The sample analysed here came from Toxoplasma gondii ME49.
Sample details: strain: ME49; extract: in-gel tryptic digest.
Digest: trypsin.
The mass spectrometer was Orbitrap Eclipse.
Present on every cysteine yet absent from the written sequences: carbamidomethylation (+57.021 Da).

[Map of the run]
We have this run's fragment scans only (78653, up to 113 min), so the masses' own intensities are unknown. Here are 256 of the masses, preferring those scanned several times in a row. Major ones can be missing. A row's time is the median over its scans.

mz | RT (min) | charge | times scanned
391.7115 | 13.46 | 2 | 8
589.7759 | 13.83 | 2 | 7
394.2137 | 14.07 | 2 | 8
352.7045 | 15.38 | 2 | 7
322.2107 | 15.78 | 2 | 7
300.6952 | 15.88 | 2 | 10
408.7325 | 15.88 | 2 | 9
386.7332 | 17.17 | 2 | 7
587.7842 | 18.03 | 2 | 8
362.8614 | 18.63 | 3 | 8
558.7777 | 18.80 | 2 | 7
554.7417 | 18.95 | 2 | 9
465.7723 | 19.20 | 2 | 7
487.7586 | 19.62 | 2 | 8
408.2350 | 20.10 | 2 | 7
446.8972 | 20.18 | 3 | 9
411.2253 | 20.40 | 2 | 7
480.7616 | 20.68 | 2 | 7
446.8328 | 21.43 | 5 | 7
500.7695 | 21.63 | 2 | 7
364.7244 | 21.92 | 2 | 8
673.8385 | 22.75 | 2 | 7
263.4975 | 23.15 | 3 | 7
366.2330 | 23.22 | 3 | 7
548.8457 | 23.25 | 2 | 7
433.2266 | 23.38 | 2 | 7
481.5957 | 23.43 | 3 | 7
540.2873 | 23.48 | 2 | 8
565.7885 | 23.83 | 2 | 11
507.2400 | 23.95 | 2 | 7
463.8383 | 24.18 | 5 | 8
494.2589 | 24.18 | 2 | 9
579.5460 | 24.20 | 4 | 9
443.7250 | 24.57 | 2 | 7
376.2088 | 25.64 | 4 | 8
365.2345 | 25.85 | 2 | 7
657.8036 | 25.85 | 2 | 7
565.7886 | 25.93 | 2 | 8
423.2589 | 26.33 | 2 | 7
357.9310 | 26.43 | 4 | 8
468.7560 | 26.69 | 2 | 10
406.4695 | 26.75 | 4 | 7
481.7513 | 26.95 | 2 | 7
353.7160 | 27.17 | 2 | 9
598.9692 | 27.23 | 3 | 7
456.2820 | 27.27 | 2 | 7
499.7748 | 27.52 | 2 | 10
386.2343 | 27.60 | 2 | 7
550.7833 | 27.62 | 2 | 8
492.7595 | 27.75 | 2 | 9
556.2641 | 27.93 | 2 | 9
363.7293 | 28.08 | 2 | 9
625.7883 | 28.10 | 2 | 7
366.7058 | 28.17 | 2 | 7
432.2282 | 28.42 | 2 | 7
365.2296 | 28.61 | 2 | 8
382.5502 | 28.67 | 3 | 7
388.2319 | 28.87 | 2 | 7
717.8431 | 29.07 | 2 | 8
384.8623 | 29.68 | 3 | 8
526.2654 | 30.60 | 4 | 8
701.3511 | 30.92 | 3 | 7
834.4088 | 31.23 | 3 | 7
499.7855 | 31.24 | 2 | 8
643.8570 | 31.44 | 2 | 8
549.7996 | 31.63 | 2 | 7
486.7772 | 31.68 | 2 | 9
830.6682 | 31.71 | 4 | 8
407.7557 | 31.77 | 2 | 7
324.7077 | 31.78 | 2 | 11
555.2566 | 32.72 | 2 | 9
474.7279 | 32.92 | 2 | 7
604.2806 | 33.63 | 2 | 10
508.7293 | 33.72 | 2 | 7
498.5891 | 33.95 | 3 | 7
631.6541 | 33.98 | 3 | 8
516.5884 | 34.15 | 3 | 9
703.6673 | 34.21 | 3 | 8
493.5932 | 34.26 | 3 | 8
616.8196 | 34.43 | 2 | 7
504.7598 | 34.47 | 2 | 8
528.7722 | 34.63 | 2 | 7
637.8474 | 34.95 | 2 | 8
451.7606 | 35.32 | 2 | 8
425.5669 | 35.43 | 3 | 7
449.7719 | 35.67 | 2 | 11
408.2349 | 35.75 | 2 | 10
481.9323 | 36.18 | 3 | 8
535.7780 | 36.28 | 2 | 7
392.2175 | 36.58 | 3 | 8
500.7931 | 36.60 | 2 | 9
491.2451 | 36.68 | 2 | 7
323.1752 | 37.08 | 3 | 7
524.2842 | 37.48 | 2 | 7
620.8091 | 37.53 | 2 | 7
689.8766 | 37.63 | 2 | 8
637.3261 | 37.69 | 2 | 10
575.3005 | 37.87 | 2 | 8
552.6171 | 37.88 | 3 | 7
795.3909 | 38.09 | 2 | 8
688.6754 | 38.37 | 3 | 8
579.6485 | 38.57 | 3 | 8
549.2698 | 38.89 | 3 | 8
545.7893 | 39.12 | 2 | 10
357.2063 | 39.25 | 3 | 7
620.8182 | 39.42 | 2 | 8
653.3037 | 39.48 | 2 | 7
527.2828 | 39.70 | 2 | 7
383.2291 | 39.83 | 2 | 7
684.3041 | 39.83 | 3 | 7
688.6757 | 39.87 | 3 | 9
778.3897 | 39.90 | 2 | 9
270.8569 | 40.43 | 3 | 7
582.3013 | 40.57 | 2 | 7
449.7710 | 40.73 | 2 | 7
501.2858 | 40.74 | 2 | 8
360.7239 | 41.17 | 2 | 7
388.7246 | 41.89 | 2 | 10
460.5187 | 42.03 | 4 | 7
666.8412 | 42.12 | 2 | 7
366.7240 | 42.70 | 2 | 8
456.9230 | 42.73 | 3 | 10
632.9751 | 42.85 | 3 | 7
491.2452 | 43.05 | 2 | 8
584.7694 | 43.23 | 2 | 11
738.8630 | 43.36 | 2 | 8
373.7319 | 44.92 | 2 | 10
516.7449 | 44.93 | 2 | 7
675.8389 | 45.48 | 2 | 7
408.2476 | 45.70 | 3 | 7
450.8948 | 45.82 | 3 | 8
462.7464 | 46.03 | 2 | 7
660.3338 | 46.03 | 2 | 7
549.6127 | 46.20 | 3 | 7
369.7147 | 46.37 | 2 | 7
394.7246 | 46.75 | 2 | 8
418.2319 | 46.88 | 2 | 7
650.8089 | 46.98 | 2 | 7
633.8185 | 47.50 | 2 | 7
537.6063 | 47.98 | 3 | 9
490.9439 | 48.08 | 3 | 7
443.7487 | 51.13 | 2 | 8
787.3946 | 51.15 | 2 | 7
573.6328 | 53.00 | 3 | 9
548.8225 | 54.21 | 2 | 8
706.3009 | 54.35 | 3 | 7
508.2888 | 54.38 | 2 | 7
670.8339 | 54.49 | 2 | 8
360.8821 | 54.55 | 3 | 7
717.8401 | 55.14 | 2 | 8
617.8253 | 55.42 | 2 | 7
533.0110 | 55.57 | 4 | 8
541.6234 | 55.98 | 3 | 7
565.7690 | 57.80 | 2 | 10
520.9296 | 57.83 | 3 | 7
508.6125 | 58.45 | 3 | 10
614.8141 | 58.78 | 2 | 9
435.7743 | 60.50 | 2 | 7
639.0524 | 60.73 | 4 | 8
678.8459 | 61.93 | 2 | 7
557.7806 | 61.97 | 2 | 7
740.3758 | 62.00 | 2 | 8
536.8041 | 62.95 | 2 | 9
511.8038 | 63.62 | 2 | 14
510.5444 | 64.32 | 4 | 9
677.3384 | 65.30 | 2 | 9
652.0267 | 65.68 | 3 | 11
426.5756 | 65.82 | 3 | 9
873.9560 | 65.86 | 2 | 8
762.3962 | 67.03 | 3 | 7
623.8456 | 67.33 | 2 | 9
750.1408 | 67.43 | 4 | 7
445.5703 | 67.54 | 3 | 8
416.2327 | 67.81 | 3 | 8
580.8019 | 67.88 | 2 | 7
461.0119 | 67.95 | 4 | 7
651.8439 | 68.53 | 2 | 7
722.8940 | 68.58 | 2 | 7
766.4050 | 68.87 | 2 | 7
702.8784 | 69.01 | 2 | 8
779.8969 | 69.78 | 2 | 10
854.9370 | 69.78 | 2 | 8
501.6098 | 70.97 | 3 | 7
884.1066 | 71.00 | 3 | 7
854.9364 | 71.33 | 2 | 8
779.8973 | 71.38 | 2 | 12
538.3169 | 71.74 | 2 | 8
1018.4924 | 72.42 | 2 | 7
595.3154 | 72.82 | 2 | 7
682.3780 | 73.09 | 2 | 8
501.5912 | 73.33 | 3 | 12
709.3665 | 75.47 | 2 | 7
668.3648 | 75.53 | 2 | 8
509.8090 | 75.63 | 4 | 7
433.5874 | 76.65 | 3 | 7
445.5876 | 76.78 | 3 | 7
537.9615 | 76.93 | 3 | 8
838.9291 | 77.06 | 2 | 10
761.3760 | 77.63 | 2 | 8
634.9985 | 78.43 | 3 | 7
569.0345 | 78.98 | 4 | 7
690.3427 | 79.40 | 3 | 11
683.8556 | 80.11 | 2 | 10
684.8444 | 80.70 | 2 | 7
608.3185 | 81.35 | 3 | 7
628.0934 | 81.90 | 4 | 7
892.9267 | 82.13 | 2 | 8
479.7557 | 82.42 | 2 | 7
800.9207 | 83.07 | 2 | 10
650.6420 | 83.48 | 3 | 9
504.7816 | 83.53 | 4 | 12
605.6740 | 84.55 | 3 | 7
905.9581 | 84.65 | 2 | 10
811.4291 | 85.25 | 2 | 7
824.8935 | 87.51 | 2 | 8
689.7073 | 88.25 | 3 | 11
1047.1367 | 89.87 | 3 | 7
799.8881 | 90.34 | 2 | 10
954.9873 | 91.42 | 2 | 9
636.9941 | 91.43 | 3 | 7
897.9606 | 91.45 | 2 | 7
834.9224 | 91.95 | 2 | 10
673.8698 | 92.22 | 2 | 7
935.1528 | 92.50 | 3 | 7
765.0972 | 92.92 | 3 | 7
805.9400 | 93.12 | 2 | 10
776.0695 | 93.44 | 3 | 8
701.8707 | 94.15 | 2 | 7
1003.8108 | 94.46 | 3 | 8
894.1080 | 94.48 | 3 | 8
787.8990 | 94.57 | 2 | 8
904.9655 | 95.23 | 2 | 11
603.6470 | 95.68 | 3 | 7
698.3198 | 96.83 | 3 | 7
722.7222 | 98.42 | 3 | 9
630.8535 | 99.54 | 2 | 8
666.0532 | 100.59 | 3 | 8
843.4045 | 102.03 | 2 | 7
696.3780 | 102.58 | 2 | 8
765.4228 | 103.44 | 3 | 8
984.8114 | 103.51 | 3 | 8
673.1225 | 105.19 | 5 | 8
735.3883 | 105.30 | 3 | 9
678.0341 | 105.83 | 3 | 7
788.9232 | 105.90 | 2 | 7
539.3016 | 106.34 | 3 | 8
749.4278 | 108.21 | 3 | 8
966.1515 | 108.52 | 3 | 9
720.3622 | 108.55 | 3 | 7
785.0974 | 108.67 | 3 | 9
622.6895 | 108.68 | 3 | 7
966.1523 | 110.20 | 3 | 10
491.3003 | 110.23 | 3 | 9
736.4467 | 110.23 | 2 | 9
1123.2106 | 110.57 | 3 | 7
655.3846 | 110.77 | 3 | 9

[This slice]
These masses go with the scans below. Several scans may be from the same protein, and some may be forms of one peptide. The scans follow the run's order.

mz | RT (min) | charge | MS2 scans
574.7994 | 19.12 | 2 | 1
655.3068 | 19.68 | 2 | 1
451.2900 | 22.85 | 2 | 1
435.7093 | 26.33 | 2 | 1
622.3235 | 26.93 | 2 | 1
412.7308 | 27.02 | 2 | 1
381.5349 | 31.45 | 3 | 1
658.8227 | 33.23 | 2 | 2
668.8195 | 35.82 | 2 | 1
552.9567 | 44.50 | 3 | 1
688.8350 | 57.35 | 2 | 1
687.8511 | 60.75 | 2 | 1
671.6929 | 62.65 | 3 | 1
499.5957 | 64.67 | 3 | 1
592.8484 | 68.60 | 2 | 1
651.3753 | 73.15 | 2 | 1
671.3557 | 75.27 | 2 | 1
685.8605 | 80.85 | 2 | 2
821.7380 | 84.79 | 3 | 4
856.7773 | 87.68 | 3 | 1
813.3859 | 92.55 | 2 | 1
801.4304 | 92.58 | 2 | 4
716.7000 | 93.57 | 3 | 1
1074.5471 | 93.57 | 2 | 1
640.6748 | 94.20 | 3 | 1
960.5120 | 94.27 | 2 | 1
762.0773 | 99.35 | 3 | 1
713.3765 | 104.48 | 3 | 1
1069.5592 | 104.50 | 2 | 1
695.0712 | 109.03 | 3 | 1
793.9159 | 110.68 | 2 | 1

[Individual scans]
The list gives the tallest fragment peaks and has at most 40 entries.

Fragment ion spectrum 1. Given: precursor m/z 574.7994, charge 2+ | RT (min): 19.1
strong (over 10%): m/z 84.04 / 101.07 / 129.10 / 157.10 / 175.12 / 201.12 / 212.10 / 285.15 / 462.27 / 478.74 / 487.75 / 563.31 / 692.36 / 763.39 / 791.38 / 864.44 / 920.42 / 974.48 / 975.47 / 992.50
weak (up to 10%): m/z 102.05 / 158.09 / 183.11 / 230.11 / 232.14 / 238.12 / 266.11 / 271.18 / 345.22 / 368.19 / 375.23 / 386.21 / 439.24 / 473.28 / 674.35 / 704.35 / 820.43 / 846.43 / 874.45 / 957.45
Sequence: GVQTAETSSLR, probability 0.99
Source protein: Myosin G (TGME49_314780, A0A125YV37)
Peak annotations: 84.04 immonium E-H2O | 101.07 immonium Q | 102.05 immonium E | 129.10 a2 | 157.10 b2 | 158.09 y1-NH3 | 175.12 y1 | 183.11 int SL-H2O | 201.12 int SL | 212.10 int QT-H2O | 230.11 int QT | 271.18 y2-NH3 | 285.15 b3 | 368.19 b4-H2O | 375.23 y3 | 386.21 b4 | 439.24 b5-H2O | 462.27 y4 | 487.75 y9-H2O++ | 563.31 y5 | 674.35 y6-H2O | 692.36 y6 | 763.39 y7 | 846.43 y8-H2O | 864.44 y8 | 957.45 b10-NH3 | 974.48 b10 | 975.47 y9-NH3 | 992.50 y9

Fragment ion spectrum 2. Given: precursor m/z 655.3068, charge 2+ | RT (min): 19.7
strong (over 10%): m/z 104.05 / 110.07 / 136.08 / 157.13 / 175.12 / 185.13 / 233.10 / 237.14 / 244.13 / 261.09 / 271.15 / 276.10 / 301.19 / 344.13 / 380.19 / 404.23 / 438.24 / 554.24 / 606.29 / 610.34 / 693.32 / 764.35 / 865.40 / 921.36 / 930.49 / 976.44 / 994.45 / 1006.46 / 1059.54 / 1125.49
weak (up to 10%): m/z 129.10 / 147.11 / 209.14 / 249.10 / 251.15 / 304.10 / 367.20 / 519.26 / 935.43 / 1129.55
Sequence: AIMETASSDTQR, probability 0.99
Source protein: Myosin G (TGME49_314780, A0A125YV37)
Peak annotations: 104.05 immonium M | 157.13 a2 | 175.12 y1 | 185.13 b2 | 233.10 int ME-CO | 261.09 int ME | 404.23 y3 | 519.26 y4 | 554.24 y10-H2O++ | 606.29 y5 | 693.32 y6 | 764.35 y7 | 865.40 y8 | 976.44 y9-H2O | 994.45 y9 | 1125.49 y10

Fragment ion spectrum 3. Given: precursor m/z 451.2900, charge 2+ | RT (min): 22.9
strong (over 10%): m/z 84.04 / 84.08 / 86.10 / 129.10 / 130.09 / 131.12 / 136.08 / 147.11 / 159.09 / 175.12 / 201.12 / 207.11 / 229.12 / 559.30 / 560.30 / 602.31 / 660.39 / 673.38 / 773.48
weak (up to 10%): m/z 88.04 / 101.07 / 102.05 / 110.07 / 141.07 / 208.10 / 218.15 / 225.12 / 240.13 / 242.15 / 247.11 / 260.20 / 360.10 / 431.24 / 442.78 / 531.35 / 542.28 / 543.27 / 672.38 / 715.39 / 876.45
Sequence: KLEVTLAK, probability 0.99
Source protein: Myosin G (TGME49_314780, A0A125YV37)
Peak annotations: 84.04 immonium E-H2O | 84.08 immonium K-NH3 | 86.10 immonium L/I | 102.05 immonium E | 129.10 y1-H2O | 130.09 y1-NH3 | 147.11 y1 | 201.12 y2-NH3 | 218.15 y2 | 442.78 parent-NH3++ | 531.35 y5 | 660.39 y6 | 773.48 y7

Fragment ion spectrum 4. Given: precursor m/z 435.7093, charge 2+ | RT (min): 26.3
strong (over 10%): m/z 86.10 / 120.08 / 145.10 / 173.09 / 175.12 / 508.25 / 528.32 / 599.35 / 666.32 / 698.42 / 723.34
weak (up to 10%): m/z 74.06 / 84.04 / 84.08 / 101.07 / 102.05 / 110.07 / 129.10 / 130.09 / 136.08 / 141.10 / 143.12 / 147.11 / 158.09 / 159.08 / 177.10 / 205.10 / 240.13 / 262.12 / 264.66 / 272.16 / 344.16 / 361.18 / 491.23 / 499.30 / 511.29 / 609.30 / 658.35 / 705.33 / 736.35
Sequence: FGGTFGER, probability 0.99
Source protein: Myosin G (TGME49_314780, A0A125YV37)
Peak annotations: 74.06 immonium T | 84.04 immonium E-H2O | 102.05 immonium E | 120.08 immonium F | 158.09 y1-NH3 | 159.08 int GT | 175.12 y1 | 177.10 a2 | 205.10 b2 | 262.12 b3 | 344.16 y3-NH3 | 361.18 y3 | 491.23 y4-NH3 | 508.25 y4 | 609.30 y5 | 666.32 y6 | 705.33 y7-H2O | 723.34 y7

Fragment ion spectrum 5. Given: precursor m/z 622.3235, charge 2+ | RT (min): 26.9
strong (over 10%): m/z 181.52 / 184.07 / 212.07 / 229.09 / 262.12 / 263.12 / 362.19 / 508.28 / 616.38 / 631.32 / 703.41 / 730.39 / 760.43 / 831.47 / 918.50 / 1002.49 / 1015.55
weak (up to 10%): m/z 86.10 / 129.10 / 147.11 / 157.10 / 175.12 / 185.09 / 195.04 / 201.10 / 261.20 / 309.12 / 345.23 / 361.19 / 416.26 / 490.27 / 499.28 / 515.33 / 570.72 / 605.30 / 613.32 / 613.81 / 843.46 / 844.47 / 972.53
Sequence: NNPSAGSTVAGLR, probability 0.99
Source protein: Myosin G (TGME49_314780, A0A125YV37)
Peak annotations: 86.10 immonium L/I | 157.10 int PS-CO | 175.12 y1 | 185.09 int PS | 201.10 a2 | 212.07 b2-NH3 | 229.09 b2 | 309.12 b3-NH3 | 345.23 y3 | 416.26 y4 | 499.28 y11-H2O++ | 508.28 y11++ | 515.33 y5 | 613.32 parent-H2O++ | 613.81 parent-NH3++ | 616.38 y6 | 703.41 y7 | 760.43 y8 | 831.47 y9 | 918.50 y10 | 1015.55 y11

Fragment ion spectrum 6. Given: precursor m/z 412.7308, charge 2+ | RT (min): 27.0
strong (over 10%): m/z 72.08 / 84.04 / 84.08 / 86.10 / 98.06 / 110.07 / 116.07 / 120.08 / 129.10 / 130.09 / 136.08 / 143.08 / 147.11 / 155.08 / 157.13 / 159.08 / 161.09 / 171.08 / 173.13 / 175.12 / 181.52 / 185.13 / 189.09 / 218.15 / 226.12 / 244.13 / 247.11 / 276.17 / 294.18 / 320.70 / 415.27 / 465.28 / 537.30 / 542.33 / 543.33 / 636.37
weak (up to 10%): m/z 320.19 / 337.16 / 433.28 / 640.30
Sequence: STVGSVFK, probability 0.99
Source protein: Myosin G (TGME49_314780, A0A125YV37)
Peak annotations: 72.08 immonium V | 84.08 immonium K-NH3 | 120.08 immonium F | 129.10 y1-H2O | 130.09 y1-NH3 | 147.11 y1 | 161.09 a2 | 171.08 b2-H2O | 189.09 b2 | 226.12 int VGS-H2O | 244.13 int VGS | 276.17 y2-H2O | 294.18 y2 | 537.30 y5 | 636.37 y6

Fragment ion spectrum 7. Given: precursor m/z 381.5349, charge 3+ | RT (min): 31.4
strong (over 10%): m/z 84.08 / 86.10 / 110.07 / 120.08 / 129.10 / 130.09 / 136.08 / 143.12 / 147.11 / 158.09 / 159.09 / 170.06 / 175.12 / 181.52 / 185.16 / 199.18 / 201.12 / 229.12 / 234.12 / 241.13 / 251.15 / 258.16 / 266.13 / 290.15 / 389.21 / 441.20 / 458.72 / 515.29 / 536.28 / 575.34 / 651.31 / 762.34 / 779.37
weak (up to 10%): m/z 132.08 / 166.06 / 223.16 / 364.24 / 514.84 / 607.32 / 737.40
Sequence: LLHQDFVDR, probability 0.90
Source protein: Myosin G (TGME49_314780, A0A125YV37)
Peak annotations: 86.10 immonium L/I | 110.07 immonium H | 120.08 immonium F | 158.09 y1-NH3 | 175.12 y1 | 199.18 a2 | 223.16 int LH-CO | 251.15 int LH | 266.13 int HQ | 290.15 y2 | 364.24 b3 | 389.21 y3 | 458.72 y7++ | 536.28 y4 | 607.32 b5 | 651.31 y5 | 762.34 y6-NH3 | 779.37 y6

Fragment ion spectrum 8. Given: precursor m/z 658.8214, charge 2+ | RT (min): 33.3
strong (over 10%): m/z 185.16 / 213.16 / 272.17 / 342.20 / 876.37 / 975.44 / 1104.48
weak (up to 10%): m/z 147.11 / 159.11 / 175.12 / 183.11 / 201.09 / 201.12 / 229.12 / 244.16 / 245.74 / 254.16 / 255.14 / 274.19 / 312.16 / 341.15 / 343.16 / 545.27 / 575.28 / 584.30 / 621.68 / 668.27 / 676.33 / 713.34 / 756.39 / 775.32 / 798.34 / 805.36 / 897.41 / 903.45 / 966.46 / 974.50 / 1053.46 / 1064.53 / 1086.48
Sequence: LVEVTDDGTDPR, probability 0.99
Source protein: Myosin G (TGME49_314780, A0A125YV37)
Peak annotations: 175.12 y1 | 183.11 int VT-H2O | 185.16 a2 | 201.12 int VT | 213.16 b2 | 229.12 int VE | 254.16 y2-H2O | 255.14 y2-NH3 | 272.17 y2 | 342.20 b3 | 545.27 y5 | 775.32 y7 | 876.37 y8 | 975.44 y9 | 1086.48 y10-H2O | 1104.48 y10
Likely co-fragmented peptide: AAAEAFATPQDPK, 2+, precursor 658.82. Ions: 147.11 y1 | 244.16 y2 | 343.16 b4 | 584.30 y5 | 756.39 y7 | 974.50 y9

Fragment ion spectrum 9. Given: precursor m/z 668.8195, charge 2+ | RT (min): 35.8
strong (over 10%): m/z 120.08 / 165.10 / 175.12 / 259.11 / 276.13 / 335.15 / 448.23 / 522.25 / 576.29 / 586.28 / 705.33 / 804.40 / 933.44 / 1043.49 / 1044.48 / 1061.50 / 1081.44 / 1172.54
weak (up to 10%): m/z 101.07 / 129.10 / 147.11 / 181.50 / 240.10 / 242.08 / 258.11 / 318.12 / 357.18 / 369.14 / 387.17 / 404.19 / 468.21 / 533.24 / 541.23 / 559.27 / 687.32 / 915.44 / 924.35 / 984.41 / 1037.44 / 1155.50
Sequence: FQQEVEQICR, probability 0.99
Source protein: Myosin G (TGME49_314780, A0A125YV37)
Peak annotations: 101.07 immonium Q | 120.08 immonium F | 175.12 y1 | 240.10 int QE-H2O | 258.11 int QE | 259.11 b2-NH3 | 276.13 b2 | 318.12 y2-NH3 | 335.15 y2 | 357.18 int QEV | 387.17 b3-NH3 | 404.19 b3 | 448.23 y3 | 522.25 y8-H2O++ | 533.24 b4 | 559.27 y4-NH3 | 576.29 y4 | 586.28 y9-H2O++ | 687.32 y5-H2O | 705.33 y5 | 804.40 y6 | 915.44 y7-H2O | 933.44 y7 | 1043.49 y8-H2O | 1044.48 y8-NH3 | 1061.50 y8 | 1172.54 y9-NH3

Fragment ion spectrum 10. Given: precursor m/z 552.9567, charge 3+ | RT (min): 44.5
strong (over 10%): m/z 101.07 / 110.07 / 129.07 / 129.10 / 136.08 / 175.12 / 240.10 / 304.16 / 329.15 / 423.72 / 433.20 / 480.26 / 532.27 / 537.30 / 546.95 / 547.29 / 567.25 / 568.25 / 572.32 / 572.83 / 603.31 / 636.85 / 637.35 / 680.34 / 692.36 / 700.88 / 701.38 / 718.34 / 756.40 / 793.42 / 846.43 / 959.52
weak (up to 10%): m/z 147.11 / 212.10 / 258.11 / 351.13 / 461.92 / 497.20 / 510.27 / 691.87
Sequence: QQQEALLKDAVEER, probability 0.99
Source protein: Myosin G (TGME49_314780, A0A125YV37)
Peak annotations: 101.07 a1 | 175.12 y1 | 240.10 b2-NH3 | 258.11 int QE | 304.16 y2 | 329.15 int QEA | 423.72 y7++ | 433.20 y3 | 480.26 y8++ | 497.20 b4-NH3 | 510.27 y13+++ | 532.27 y4 | 546.95 parent-H2O+++ | 547.29 parent-H2O+++ isotope | 567.25 b5-H2O | 572.32 y10++ | 572.83 y10++ isotope | 603.31 y5 | 636.85 y11++ | 637.35 y11++ isotope | 680.34 b6-H2O | 691.87 y12-H2O++ | 692.36 y12-NH3++ | 700.88 y12++ | 701.38 y12++ isotope | 718.34 y6 | 756.40 y13-NH3++ | 793.42 b7-H2O | 846.43 y7 | 959.52 y8

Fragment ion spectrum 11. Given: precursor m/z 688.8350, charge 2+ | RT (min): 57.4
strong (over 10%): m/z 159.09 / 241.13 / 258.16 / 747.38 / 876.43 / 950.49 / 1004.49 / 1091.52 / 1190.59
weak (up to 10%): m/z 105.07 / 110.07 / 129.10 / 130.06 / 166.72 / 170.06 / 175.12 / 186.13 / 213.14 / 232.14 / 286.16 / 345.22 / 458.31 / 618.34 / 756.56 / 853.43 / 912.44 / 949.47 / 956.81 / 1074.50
Sequence: WVSQEECLIGR, probability 0.99
Source protein: Myosin G (TGME49_314780, A0A125YV37)
Peak annotations: 159.09 immonium W | 175.12 y1 | 232.14 y2 | 258.16 a2 | 286.16 b2 | 345.22 y3 | 458.31 y4 | 618.34 y5 | 747.38 y6 | 876.43 y7 | 1004.49 y8 | 1074.50 y9-NH3 | 1091.52 y9 | 1190.59 y10

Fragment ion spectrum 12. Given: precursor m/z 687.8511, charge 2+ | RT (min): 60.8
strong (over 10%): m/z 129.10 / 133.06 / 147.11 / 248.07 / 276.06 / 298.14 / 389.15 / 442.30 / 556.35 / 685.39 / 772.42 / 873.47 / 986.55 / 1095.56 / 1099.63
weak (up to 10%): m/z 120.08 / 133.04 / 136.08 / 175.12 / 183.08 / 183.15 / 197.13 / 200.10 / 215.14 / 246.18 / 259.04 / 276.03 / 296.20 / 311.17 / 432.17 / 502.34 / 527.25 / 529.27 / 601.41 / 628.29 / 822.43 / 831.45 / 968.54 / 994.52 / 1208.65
Sequence: DCLLTSENPVVK, probability 0.99
Source protein: Myosin G (TGME49_314780, A0A125YV37)
Peak annotations: 129.10 y1-H2O | 133.04 immonium C(cam) | 147.11 y1 | 197.13 int PV | 215.14 int LT | 246.18 y2 | 248.07 a2 | 276.06 b2 | 296.20 int PVV | 311.17 int NPV | 389.15 b3 | 432.17 int TSEN | 442.30 y4 | 556.35 y5 | 685.39 y6 | 772.42 y7 | 873.47 y8 | 968.54 y9-H2O | 986.55 y9 | 1099.63 y10

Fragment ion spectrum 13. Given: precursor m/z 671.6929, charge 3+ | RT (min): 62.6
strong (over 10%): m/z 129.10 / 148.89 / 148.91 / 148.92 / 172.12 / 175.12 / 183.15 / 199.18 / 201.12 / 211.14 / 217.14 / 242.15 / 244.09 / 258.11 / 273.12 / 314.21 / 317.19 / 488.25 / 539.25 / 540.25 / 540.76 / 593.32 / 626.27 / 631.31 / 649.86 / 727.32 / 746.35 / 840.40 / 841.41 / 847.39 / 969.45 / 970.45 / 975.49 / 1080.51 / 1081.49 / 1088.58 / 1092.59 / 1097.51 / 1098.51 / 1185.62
Sequence: TGNESILIPLKTDQADAAR, probability 0.99
Source protein: Myosin G (TGME49_314780, A0A125YV37)
Peak annotations: 175.12 y1 | 258.11 int ADA | 273.12 b3 | 314.21 int SIL | 317.19 y3 | 488.25 y9++ | 593.32 y11++ | 631.31 y6 | 649.86 y12++ | 746.35 y7 | 847.39 y8 | 975.49 y9 | 1185.62 y11
Likely co-fragmented peptide: MLQELTSCGFR, 2+, precursor 671.32. Ions: 626.27 y5 | 727.32 y6 | 840.40 y7 | 969.45 y8 | 1097.51 y9

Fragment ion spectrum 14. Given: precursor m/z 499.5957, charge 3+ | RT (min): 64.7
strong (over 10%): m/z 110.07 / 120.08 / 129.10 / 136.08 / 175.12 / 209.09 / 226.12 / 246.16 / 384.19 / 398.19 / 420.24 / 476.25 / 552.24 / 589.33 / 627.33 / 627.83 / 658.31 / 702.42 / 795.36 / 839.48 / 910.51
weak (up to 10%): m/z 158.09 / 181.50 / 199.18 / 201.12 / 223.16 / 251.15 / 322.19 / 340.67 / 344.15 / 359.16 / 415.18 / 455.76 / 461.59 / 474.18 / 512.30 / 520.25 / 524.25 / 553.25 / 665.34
Sequence: DKDDLAHLLTEAR, probability 0.98
Source protein: Myosin G (TGME49_314780, A0A125YV37)
Peak annotations: 110.07 immonium H | 158.09 y1-NH3 | 175.12 y1 | 223.16 int HL-CO | 226.12 b2-H2O | 246.16 y2 | 251.15 int HL | 322.19 int LAH | 344.15 int DDL | 359.16 b3 | 398.19 b7++ | 415.18 int DDLA | 420.24 y7++ | 455.76 y8++ | 474.18 b4 | 476.25 y4 | 512.30 y9++ | 589.33 y5 | 627.33 y11++ | 627.83 y11++ isotope | 658.31 b6 | 702.42 y6 | 795.36 b7 | 839.48 y7 | 910.51 y8

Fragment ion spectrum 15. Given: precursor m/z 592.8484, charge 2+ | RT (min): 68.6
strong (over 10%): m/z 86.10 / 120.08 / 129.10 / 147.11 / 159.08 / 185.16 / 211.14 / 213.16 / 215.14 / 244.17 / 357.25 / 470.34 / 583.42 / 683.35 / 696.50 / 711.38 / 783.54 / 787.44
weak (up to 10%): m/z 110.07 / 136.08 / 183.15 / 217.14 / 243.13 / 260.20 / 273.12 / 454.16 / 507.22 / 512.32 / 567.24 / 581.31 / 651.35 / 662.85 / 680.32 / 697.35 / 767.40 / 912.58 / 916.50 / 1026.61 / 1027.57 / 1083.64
Against scan 13, this peptide measures about 828.37 Da lighter. The peaks in common include that scan's b3. Moved by the same mass: scan 13's y9 to 147.11 (y1 here), y11 to 357.25 (y3 here).
Sequence: TGNESILIPLK, probability 0.99
Source protein: Myosin G (TGME49_314780, A0A125YV37)
Peak annotations: 86.10 immonium L/I | 129.10 y1-H2O | 147.11 y1 | 159.08 b2 | 183.15 int IP-CO | 211.14 int IP | 260.20 y2 | 273.12 b3 | 357.25 y3 | 470.34 y4 | 583.42 y5 | 696.50 y6 | 697.35 b7-H2O | 783.54 y7 | 912.58 y8 | 1026.61 y9 | 1083.64 y10

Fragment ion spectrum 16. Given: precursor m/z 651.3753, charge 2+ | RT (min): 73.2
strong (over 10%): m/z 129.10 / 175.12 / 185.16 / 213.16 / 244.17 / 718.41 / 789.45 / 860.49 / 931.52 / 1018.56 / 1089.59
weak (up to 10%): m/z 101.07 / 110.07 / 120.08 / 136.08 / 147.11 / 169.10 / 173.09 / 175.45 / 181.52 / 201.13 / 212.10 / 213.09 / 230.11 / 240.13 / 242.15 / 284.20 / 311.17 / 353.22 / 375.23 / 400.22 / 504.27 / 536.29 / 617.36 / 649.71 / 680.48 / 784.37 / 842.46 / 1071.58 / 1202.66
Sequence: VLASAAATLESLR, probability 0.99
Source protein: Myosin G (TGME49_314780, A0A125YV37)
Peak annotations: 173.09 int AT | 175.12 y1 | 185.16 a2 | 201.13 int SL | 212.10 int ASA-H2O | 213.16 b2 | 230.11 int ASA | 284.20 b3 | 353.22 b4-H2O | 375.23 y3 | 504.27 y4 | 536.29 y11-H2O++ | 617.36 y5 | 718.41 y6 | 789.45 y7 | 860.49 y8 | 931.52 y9 | 1018.56 y10 | 1071.58 y11-H2O | 1089.59 y11

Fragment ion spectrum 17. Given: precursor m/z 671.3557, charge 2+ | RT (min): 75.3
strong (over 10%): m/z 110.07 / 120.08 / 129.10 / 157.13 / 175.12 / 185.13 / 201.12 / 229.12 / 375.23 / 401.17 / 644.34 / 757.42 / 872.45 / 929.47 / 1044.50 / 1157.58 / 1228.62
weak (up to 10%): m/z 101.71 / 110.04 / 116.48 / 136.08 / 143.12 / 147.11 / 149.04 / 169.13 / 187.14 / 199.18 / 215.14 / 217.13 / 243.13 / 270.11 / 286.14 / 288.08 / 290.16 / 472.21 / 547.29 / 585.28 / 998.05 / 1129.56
Sequence: LALDGDLPGDLSR, probability 0.99
Source protein: Myosin G (TGME49_314780, A0A125YV37)
Peak annotations: 157.13 a2 | 175.12 y1 | 185.13 b2 | 201.12 int LS | 229.12 int LD | 270.11 int PGD | 286.14 int LDG | 288.08 int DGD | 375.23 y3 | 401.17 int LDGD | 547.29 y5 | 585.28 b6 | 644.34 y6 | 757.42 y7 | 872.45 y8 | 929.47 y9 | 1044.50 y10 | 1157.58 y11 | 1228.62 y12

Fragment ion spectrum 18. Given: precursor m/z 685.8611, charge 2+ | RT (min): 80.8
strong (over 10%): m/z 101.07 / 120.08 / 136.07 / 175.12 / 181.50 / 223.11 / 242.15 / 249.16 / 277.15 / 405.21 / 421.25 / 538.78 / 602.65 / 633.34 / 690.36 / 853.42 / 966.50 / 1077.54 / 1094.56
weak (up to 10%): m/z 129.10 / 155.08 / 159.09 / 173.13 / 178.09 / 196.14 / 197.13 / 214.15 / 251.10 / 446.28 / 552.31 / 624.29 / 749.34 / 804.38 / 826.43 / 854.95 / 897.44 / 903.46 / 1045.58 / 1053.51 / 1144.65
Sequence: YLQLYGPDFVR, probability 0.99
Source protein: Myosin G (TGME49_314780, A0A125YV37)
Peak annotations: 101.07 immonium Q | 120.08 immonium F | 136.07 immonium Y | 155.08 int GP | 175.12 y1 | 214.15 int LQ-CO | 242.15 int LQ | 249.16 a2 | 277.15 b2 | 405.21 b3 | 421.25 y3 | 538.78 y9-H2O++ | 633.34 y5 | 690.36 y6 | 853.42 y7 | 966.50 y8 | 1077.54 y9-NH3 | 1094.56 y9

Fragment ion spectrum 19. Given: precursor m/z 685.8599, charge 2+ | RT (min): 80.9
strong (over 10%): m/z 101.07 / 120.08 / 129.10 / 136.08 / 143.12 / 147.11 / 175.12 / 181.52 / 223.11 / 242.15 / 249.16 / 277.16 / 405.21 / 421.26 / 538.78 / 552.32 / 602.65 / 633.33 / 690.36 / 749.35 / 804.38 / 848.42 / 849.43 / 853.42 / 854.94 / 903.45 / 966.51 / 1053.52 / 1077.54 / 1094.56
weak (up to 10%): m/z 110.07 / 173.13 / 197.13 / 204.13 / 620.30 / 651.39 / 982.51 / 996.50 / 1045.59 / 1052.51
The same precursor as scan 18 and at about the same time. Shared peaks include scan 18's b3, y1, y3, y5, y6, y7, y8 and y9.
Sequence: YLQLYGPDFVR, probability 0.99
Source protein: Myosin G (TGME49_314780, A0A125YV37)
Peak annotations: 101.07 immonium Q | 120.08 immonium F | 136.08 immonium Y | 175.12 y1 | 242.15 int LQ | 249.16 a2 | 277.16 b2 | 405.21 b3 | 421.26 y3 | 538.78 y9-H2O++ | 633.33 y5 | 690.36 y6 | 853.42 y7 | 966.51 y8 | 1077.54 y9-NH3 | 1094.56 y9

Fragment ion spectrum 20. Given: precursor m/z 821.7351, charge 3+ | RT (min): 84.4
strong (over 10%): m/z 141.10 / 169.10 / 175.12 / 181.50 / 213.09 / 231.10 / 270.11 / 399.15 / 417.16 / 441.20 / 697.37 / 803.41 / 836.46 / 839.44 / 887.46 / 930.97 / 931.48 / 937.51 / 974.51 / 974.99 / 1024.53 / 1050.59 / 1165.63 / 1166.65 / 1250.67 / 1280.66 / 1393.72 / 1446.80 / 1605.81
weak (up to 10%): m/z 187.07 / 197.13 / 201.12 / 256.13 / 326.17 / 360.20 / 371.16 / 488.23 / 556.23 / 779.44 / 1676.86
Sequence: ADTEVSSPAPDIDDLTGFSELKR, probability 0.99
Source protein: Myosin G (TGME49_314780, A0A125YV37)
Peak annotations: 141.10 int PA-CO | 169.10 int PA | 175.12 y1 | 187.07 b2 | 213.09 int PD | 231.10 int TE | 256.13 int SPA | 270.11 b3-H2O | 399.15 b4-H2O | 417.16 b4 | 441.20 int PDID | 556.23 int PDIDD | 697.37 y12++ | 779.44 y6 | 803.41 y14++ | 836.46 y7 | 887.46 y16++ | 930.97 y17++ | 931.48 y17++ isotope | 937.51 y8 | 1050.59 y9 | 1165.63 y10 | 1280.66 y11 | 1393.72 y12 | 1605.81 y14 | 1676.86 y15

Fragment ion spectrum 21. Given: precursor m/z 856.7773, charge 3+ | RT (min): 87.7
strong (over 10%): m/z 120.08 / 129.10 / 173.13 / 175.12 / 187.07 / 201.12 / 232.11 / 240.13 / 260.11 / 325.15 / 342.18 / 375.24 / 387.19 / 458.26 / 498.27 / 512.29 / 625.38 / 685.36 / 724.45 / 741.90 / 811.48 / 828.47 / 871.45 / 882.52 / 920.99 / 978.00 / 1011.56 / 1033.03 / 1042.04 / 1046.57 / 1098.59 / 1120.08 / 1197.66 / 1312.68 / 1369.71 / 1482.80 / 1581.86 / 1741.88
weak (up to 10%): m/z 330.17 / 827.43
Sequence: SLEGVQNVCVLGDVSEASVLHTVR, probability 0.99
Source protein: Myosin G (TGME49_314780, A0A125YV37)
Peak annotations: 173.13 a2 | 175.12 y1 | 187.07 int EG | 201.12 b2 | 232.11 int VC-CO | 260.11 int VC | 330.17 b3 | 342.18 int VQN | 375.24 y3 | 387.19 b4 | 512.29 y4 | 625.38 y5 | 685.36 y13++ | 724.45 y6 | 741.90 y14++ | 811.48 y7 | 827.43 b8 | 871.45 y16++ | 882.52 y8 | 920.99 y17++ | 978.00 y18++ | 1011.56 y9 | 1033.03 y19-H2O++ | 1042.04 y19++ | 1098.59 y10 | 1120.08 y21++ | 1197.66 y11 | 1312.68 y12 | 1369.71 y13 | 1482.80 y14 | 1581.86 y15 | 1741.88 y16

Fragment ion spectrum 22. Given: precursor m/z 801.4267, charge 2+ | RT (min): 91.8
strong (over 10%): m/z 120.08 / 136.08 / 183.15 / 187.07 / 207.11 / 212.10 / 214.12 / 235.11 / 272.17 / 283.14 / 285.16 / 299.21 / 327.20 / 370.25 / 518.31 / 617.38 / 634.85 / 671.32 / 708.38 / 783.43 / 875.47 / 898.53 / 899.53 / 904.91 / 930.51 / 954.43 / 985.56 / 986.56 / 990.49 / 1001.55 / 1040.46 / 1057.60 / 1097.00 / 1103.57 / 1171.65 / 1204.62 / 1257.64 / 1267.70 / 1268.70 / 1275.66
Sequence: GGVIATLDEEVFVPR, probability 0.90
Source protein: Myosin G (TGME49_314780, A0A125YV37)
Peak annotations: 120.08 immonium F | 214.12 b3 | 272.17 y2 | 299.21 a4 | 327.20 b4 | 518.31 y4 | 617.38 y5 | 875.47 y7 | 990.49 y8 | 1103.57 y9 | 1204.62 y10 | 1275.66 y11

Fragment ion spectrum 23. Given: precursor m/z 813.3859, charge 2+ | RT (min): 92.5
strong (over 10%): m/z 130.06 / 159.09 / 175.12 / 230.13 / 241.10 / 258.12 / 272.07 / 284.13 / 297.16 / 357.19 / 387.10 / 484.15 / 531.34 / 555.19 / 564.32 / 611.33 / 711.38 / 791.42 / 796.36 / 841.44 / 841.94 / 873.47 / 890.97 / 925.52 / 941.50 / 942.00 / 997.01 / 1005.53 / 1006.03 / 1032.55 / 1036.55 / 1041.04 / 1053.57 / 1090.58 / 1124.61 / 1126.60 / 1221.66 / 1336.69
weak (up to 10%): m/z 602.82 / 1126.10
Sequence: ECDPAQLTFFLER, probability 0.99
Source protein: Myosin G (TGME49_314780, A0A125YV37)
Peak annotations: 175.12 y1 | 272.07 b2-H2O | 284.13 int DPA | 297.16 int PAQ | 387.10 b3-H2O | 484.15 b4-H2O | 555.19 b5-H2O | 564.32 y4 | 602.82 y10-NH3++ | 611.33 y10++ | 711.38 y5 | 925.52 y7 | 1036.55 y8-NH3 | 1053.57 y8 | 1124.61 y9 | 1221.66 y10 | 1336.69 y11

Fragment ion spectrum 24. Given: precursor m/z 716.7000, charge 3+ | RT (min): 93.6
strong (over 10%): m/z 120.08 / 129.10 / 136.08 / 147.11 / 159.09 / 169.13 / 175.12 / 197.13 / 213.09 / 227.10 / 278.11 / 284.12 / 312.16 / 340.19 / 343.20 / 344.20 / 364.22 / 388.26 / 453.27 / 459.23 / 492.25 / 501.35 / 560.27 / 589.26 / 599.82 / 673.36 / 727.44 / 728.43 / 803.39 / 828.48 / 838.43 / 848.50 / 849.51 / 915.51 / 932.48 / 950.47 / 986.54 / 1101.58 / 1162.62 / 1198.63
Sequence: GGYLTDPVFPDASTPELLQK, probability 0.99
Source protein: Myosin G (TGME49_314780, A0A125YV37)
Peak annotations: 120.08 immonium F | 129.10 y1-H2O | 136.08 immonium Y | 147.11 y1 | 169.13 int PV-CO | 197.13 int PV | 213.09 int DP | 227.10 int PE | 278.11 b3 | 284.12 int PDA | 312.16 int DPV | 340.19 int PEL | 344.20 int PVF | 364.22 y6++ | 388.26 y3 | 453.27 int PELL | 459.23 int DPVF | 492.25 b5 | 501.35 y4 | 589.26 b6-H2O | 599.82 y11++ | 673.36 y12++ | 727.44 y6 | 803.39 b8 | 828.48 y7 | 915.51 y8 | 950.47 b9 | 986.54 y9 | 1101.58 y10 | 1198.63 y11

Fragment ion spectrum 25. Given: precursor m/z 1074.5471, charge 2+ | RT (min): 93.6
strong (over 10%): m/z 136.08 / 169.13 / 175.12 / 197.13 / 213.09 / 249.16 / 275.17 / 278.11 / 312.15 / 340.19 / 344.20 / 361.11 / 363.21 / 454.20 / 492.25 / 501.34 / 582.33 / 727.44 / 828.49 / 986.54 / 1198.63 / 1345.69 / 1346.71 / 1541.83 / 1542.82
Same neutral mass as scan 24, at another charge and at about the same time. Recurring here: scan 24's b3, b5, y4, y6, y7, y9 and y11.
Sequence: GGYLTDPVFPDASTPELLQK, probability 0.99
Source protein: Myosin G (TGME49_314780, A0A125YV37)
Peak annotations: 136.08 immonium Y | 169.13 int PV-CO | 197.13 int PV | 213.09 int DP | 275.17 y2 | 278.11 b3 | 312.15 int DPV | 340.19 int PEL | 344.20 int PVF | 492.25 b5 | 501.34 y4 | 727.44 y6 | 828.49 y7 | 986.54 y9 | 1198.63 y11 | 1345.69 y12 | 1541.83 y14

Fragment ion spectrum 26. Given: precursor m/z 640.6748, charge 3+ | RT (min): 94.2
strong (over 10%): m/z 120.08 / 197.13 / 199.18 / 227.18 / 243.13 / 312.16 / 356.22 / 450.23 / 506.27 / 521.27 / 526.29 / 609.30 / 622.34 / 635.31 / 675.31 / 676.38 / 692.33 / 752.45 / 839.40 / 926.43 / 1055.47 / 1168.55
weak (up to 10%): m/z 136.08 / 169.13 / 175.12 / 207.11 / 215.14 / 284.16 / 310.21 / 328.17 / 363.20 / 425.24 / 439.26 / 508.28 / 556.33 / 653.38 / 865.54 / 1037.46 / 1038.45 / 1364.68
Sequence: ILEISPVLESFGNASTSR, probability 0.99
Source protein: Myosin G (TGME49_314780, A0A125YV37)
Peak annotations: 120.08 immonium F | 169.13 int PV-CO | 175.12 y1 | 197.13 int PV | 199.18 a2 | 215.14 int LE-CO | 227.18 b2 | 243.13 int LE | 284.16 int SPV | 310.21 int PVL | 356.22 b3 | 363.20 y3 | 439.26 int PVLE | 450.23 y4 | 521.27 y5 | 526.29 int PVLES | 556.33 b5 | 635.31 y6 | 653.38 b6 | 675.31 y7-NH3 | 692.33 y7 | 752.45 b7 | 839.40 y8 | 865.54 b8 | 926.43 y9 | 1037.46 y10-H2O | 1038.45 y10-NH3 | 1055.47 y10 | 1168.55 y11 | 1364.68 y13

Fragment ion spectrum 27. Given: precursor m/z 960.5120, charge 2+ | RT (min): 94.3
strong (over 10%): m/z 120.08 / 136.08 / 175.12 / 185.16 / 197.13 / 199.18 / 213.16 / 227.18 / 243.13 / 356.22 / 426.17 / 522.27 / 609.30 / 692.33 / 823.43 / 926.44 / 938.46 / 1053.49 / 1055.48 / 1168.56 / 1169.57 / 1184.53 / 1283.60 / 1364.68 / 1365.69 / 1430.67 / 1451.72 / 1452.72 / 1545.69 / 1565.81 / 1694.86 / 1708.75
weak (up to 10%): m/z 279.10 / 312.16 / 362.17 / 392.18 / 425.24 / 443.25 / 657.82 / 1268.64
The same neutral mass as scan 26, in a different charge state and at about the same time. Recurring here: that scan's b2, b3, y1, y7, y9, y10, y11 and y13.
Sequence: ILEISPVLESFGNASTSR, probability 0.99
Source protein: Myosin G (TGME49_314780, A0A125YV37)
Peak annotations: 120.08 immonium F | 175.12 y1 | 199.18 a2 | 227.18 b2 | 356.22 b3 | 692.33 y7 | 926.44 y9 | 1055.48 y10 | 1168.56 y11 | 1169.57 y11 isotope | 1364.68 y13 | 1451.72 y14

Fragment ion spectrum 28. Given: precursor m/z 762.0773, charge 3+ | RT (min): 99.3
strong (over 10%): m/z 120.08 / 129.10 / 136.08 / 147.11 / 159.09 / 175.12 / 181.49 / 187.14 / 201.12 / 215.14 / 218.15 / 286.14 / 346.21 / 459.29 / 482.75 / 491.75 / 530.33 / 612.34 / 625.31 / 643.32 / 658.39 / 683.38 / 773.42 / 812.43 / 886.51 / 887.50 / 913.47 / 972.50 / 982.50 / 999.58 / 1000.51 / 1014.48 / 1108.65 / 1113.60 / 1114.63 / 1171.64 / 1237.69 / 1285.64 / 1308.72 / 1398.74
Sequence: VNRLEAETSLGDLLDQALQAK, probability 0.99
Source protein: Myosin G (TGME49_314780, A0A125YV37)
Peak annotations: 129.10 y1-H2O | 147.11 y1 | 201.12 y2-NH3 | 218.15 y2 | 286.14 int LGD | 346.21 y3 | 459.29 y4 | 491.75 b9-H2O++ | 530.33 y5 | 612.34 b5 | 643.32 b12++ | 658.39 y6 | 683.38 b6 | 773.42 y7 | 812.43 b7 | 886.51 y8 | 913.47 b8 | 982.50 b9-H2O | 999.58 y9 | 1000.51 b9 | 1113.60 b10 | 1114.63 y10 | 1171.64 y11 | 1285.64 b12 | 1398.74 b13

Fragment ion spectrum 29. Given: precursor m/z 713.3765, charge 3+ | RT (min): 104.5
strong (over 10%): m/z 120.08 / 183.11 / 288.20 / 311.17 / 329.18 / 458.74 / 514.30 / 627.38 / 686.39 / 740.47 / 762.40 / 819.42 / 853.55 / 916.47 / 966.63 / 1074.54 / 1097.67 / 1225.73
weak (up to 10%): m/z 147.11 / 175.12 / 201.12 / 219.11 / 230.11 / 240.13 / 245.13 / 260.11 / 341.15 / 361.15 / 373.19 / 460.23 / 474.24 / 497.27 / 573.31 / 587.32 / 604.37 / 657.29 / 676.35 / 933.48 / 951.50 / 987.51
Sequence: FAIQSFLSGLSAPGGESTGAIK, probability 0.90
Source protein: Myosin G (TGME49_314780, A0A125YV37)
Peak annotations: 120.08 immonium F | 147.11 y1 | 219.11 b2 | 230.11 int TGA | 341.15 int PGGE | 373.19 y8-NH3++ | 458.74 y10++ | 676.35 b6-H2O | 762.40 y8 | 819.42 y9 | 916.47 y10 | 933.48 b9-H2O | 951.50 b9 | 987.51 y11 | 1074.54 y12
Likely co-fragmented peptide: VTQMLLLLPELR, 2+, precursor 713.43. Ions: 175.12 y1 | 201.12 b2 | 288.20 y2 | 329.18 b3 | 514.30 y4 | 573.31 b5 | 627.38 y5 | 686.39 b6 | 740.47 y6 | 853.55 y7 | 966.63 y8 | 1097.67 y9 | 1225.73 y10

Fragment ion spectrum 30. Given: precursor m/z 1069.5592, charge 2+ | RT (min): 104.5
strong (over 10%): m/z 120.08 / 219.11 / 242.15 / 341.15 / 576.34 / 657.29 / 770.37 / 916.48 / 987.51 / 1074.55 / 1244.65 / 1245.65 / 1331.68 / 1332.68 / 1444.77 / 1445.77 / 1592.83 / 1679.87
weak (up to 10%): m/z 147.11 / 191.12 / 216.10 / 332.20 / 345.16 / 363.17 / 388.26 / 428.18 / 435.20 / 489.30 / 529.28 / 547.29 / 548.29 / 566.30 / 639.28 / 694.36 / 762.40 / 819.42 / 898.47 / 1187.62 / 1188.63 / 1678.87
Same neutral mass as scan 29, in a different charge state and at about the same time. Recurring here: scan 29's b2, y1, y8, y9, y10, y11 and y12.
Sequence: FAIQSFLSGLSAPGGESTGAIK, probability 0.99
Source protein: Myosin G (TGME49_314780, A0A125YV37)
Peak annotations: 120.08 immonium F | 147.11 y1 | 191.12 a2 | 216.10 int QS | 219.11 b2 | 242.15 int IQ | 332.20 b3 | 341.15 int PGGE | 345.16 int QSF-H2O | 363.17 int QSF | 388.26 y4 | 428.18 int PGGES | 489.30 y5 | 529.28 b5-H2O | 547.29 b5 | 576.34 y6 | 694.36 b6 | 762.40 y8 | 819.42 y9 | 898.47 y10-H2O | 916.48 y10 | 987.51 y11 | 1074.55 y12 | 1187.62 y13 | 1188.63 y13 isotope | 1244.65 y14 | 1245.65 y14 isotope | 1331.68 y15 | 1332.68 y15 isotope | 1444.77 y16 | 1678.87 y18

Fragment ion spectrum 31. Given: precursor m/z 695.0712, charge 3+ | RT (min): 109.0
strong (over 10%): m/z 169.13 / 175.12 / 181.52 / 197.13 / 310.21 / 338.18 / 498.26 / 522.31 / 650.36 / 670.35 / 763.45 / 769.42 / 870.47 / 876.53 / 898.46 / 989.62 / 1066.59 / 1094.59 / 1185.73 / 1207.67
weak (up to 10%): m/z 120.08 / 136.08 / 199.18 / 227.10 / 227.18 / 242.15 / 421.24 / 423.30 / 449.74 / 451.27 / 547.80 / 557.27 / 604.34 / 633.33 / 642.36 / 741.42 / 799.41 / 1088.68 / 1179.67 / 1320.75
Sequence: AREEALVEPVILIQALYR, probability 0.99
Source protein: Myosin G (TGME49_314780, A0A125YV37)
Peak annotations: 136.08 immonium Y | 169.13 int PV-CO | 175.12 y1 | 197.13 int PV | 199.18 int IL-CO | 227.10 int EP | 227.18 int IL | 242.15 int IQ | 310.21 int PVI | 338.18 y2 | 423.30 int PVIL | 449.74 b8++ | 451.27 y3 | 498.26 b9++ | 522.31 y4 | 547.80 b10++ | 557.27 b5 | 604.34 b11++ | 633.33 y5-NH3 | 642.36 a6 | 650.36 y5 | 670.35 b6 | 741.42 a7 | 763.45 y6 | 769.42 b7 | 870.47 a8 | 876.53 y7 | 898.46 b8 | 989.62 y8 | 1066.59 a10 | 1088.68 y9 | 1094.59 b10 | 1179.67 a11 | 1185.73 y10 | 1207.67 b11 | 1320.75 b12

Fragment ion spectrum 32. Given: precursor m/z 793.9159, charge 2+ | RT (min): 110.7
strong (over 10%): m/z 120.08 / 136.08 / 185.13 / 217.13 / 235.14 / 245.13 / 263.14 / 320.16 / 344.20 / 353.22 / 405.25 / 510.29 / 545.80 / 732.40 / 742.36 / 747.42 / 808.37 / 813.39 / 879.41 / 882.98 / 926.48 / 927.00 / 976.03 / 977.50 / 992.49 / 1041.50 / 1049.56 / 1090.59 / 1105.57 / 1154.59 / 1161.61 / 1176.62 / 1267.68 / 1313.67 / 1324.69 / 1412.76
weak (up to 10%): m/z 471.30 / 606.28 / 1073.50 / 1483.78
Sequence: YVGLLDIAGFESFR, probability 0.99
Source protein: Myosin G (TGME49_314780, A0A125YV37)
Peak annotations: 120.08 immonium F | 136.08 immonium Y | 235.14 a2 | 245.13 b2-H2O | 263.14 b2 | 320.16 b3 | 742.36 y6 | 813.39 y7 | 926.48 y8 | 1041.50 y9 | 1154.59 y10 | 1267.68 y11 | 1324.69 y12
Likely co-fragmented peptide: LAPFVSPALAVHALLATTGDESAK, 3+, precursor 793.77. Ions: 185.13 b2 | 606.28 y6 | 808.37 y8 | 879.41 y9 | 992.49 y10 | 1105.57 y11 | 1176.62 y12 | 1313.67 y13 | 1483.78 y15

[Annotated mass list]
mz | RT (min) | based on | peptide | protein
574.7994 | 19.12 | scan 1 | GVQTAETSSLR | Myosin G (A0A125YV37)
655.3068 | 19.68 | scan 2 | AIMETASSDTQR | Myosin G (A0A125YV37)
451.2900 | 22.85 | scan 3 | KLEVTLAK | Myosin G (A0A125YV37)
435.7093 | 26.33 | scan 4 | FGGTFGER | Myosin G (A0A125YV37)
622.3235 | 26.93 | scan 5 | NNPSAGSTVAGLR | Myosin G (A0A125YV37)
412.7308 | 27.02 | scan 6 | STVGSVFK | Myosin G (A0A125YV37)
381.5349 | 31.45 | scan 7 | LLHQDFVDR | Myosin G (A0A125YV37)
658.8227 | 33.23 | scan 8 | LVEVTDDGTDPR | Myosin G (A0A125YV37)
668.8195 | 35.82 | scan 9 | FQQEVEQICR | Myosin G (A0A125YV37)
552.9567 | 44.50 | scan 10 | QQQEALLKDAVEER | Myosin G (A0A125YV37)
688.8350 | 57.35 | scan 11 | WVSQEECLIGR | Myosin G (A0A125YV37)
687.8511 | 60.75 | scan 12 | DCLLTSENPVVK | Myosin G (A0A125YV37)
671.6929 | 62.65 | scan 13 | TGNESILIPLKTDQADAAR | Myosin G (A0A125YV37)
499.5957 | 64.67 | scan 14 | DKDDLAHLLTEAR | Myosin G (A0A125YV37)
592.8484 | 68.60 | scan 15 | TGNESILIPLK | Myosin G (A0A125YV37)
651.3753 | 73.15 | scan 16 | VLASAAATLESLR | Myosin G (A0A125YV37)
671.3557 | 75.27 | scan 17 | LALDGDLPGDLSR | Myosin G (A0A125YV37)
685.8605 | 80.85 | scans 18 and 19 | YLQLYGPDFVR | Myosin G (A0A125YV37)
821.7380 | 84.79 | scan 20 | ADTEVSSPAPDIDDLTGFSELKR | Myosin G (A0A125YV37)
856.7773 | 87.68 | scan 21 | SLEGVQNVCVLGDVSEASVLHTVR | Myosin G (A0A125YV37)
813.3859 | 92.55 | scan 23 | ECDPAQLTFFLER | Myosin G (A0A125YV37)
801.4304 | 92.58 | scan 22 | GGVIATLDEEVFVPR | Myosin G (A0A125YV37)
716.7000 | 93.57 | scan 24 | GGYLTDPVFPDASTPELLQK | Myosin G (A0A125YV37)
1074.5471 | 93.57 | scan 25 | GGYLTDPVFPDASTPELLQK | Myosin G (A0A125YV37)
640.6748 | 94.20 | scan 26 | ILEISPVLESFGNASTSR | Myosin G (A0A125YV37)
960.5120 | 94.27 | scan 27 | ILEISPVLESFGNASTSR | Myosin G (A0A125YV37)
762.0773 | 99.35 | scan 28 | VNRLEAETSLGDLLDQALQAK | Myosin G (A0A125YV37)
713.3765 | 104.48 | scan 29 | FAIQSFLSGLSAPGGESTGAIK | Myosin G (A0A125YV37)
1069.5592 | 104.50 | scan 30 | FAIQSFLSGLSAPGGESTGAIK | Myosin G (A0A125YV37)
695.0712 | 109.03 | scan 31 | AREEALVEPVILIQALYR | Myosin G (A0A125YV37)
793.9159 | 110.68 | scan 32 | YVGLLDIAGFESFR | Myosin G (A0A125YV37)

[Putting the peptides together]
- Scans 1, 2, 3, 4, 5, 6, 7, 8, 9, 10, 11, 12, 13, 14, 15, 16, 17, 18, 19, 20, 21, 22, 23, 24, 25, 26, 27, 28, 29, 30, 31 and 32: 28 peptides of Myosin G (TGME49_314780, A0A125YV37). These scans cover residues 30-49, 63-86, 110-120, 244-261, 355-377, 451-469, 505-518, 576-590, 651-674, 681-688, 749-757, 791-801, 817-834, 866-885, 975-1008, 1063-1076, 1103-1113, 1174-1186, 1272-1284, 1297-1304, 1421-1433, 1454-1485 and 1536-1548 of its 2059 residues.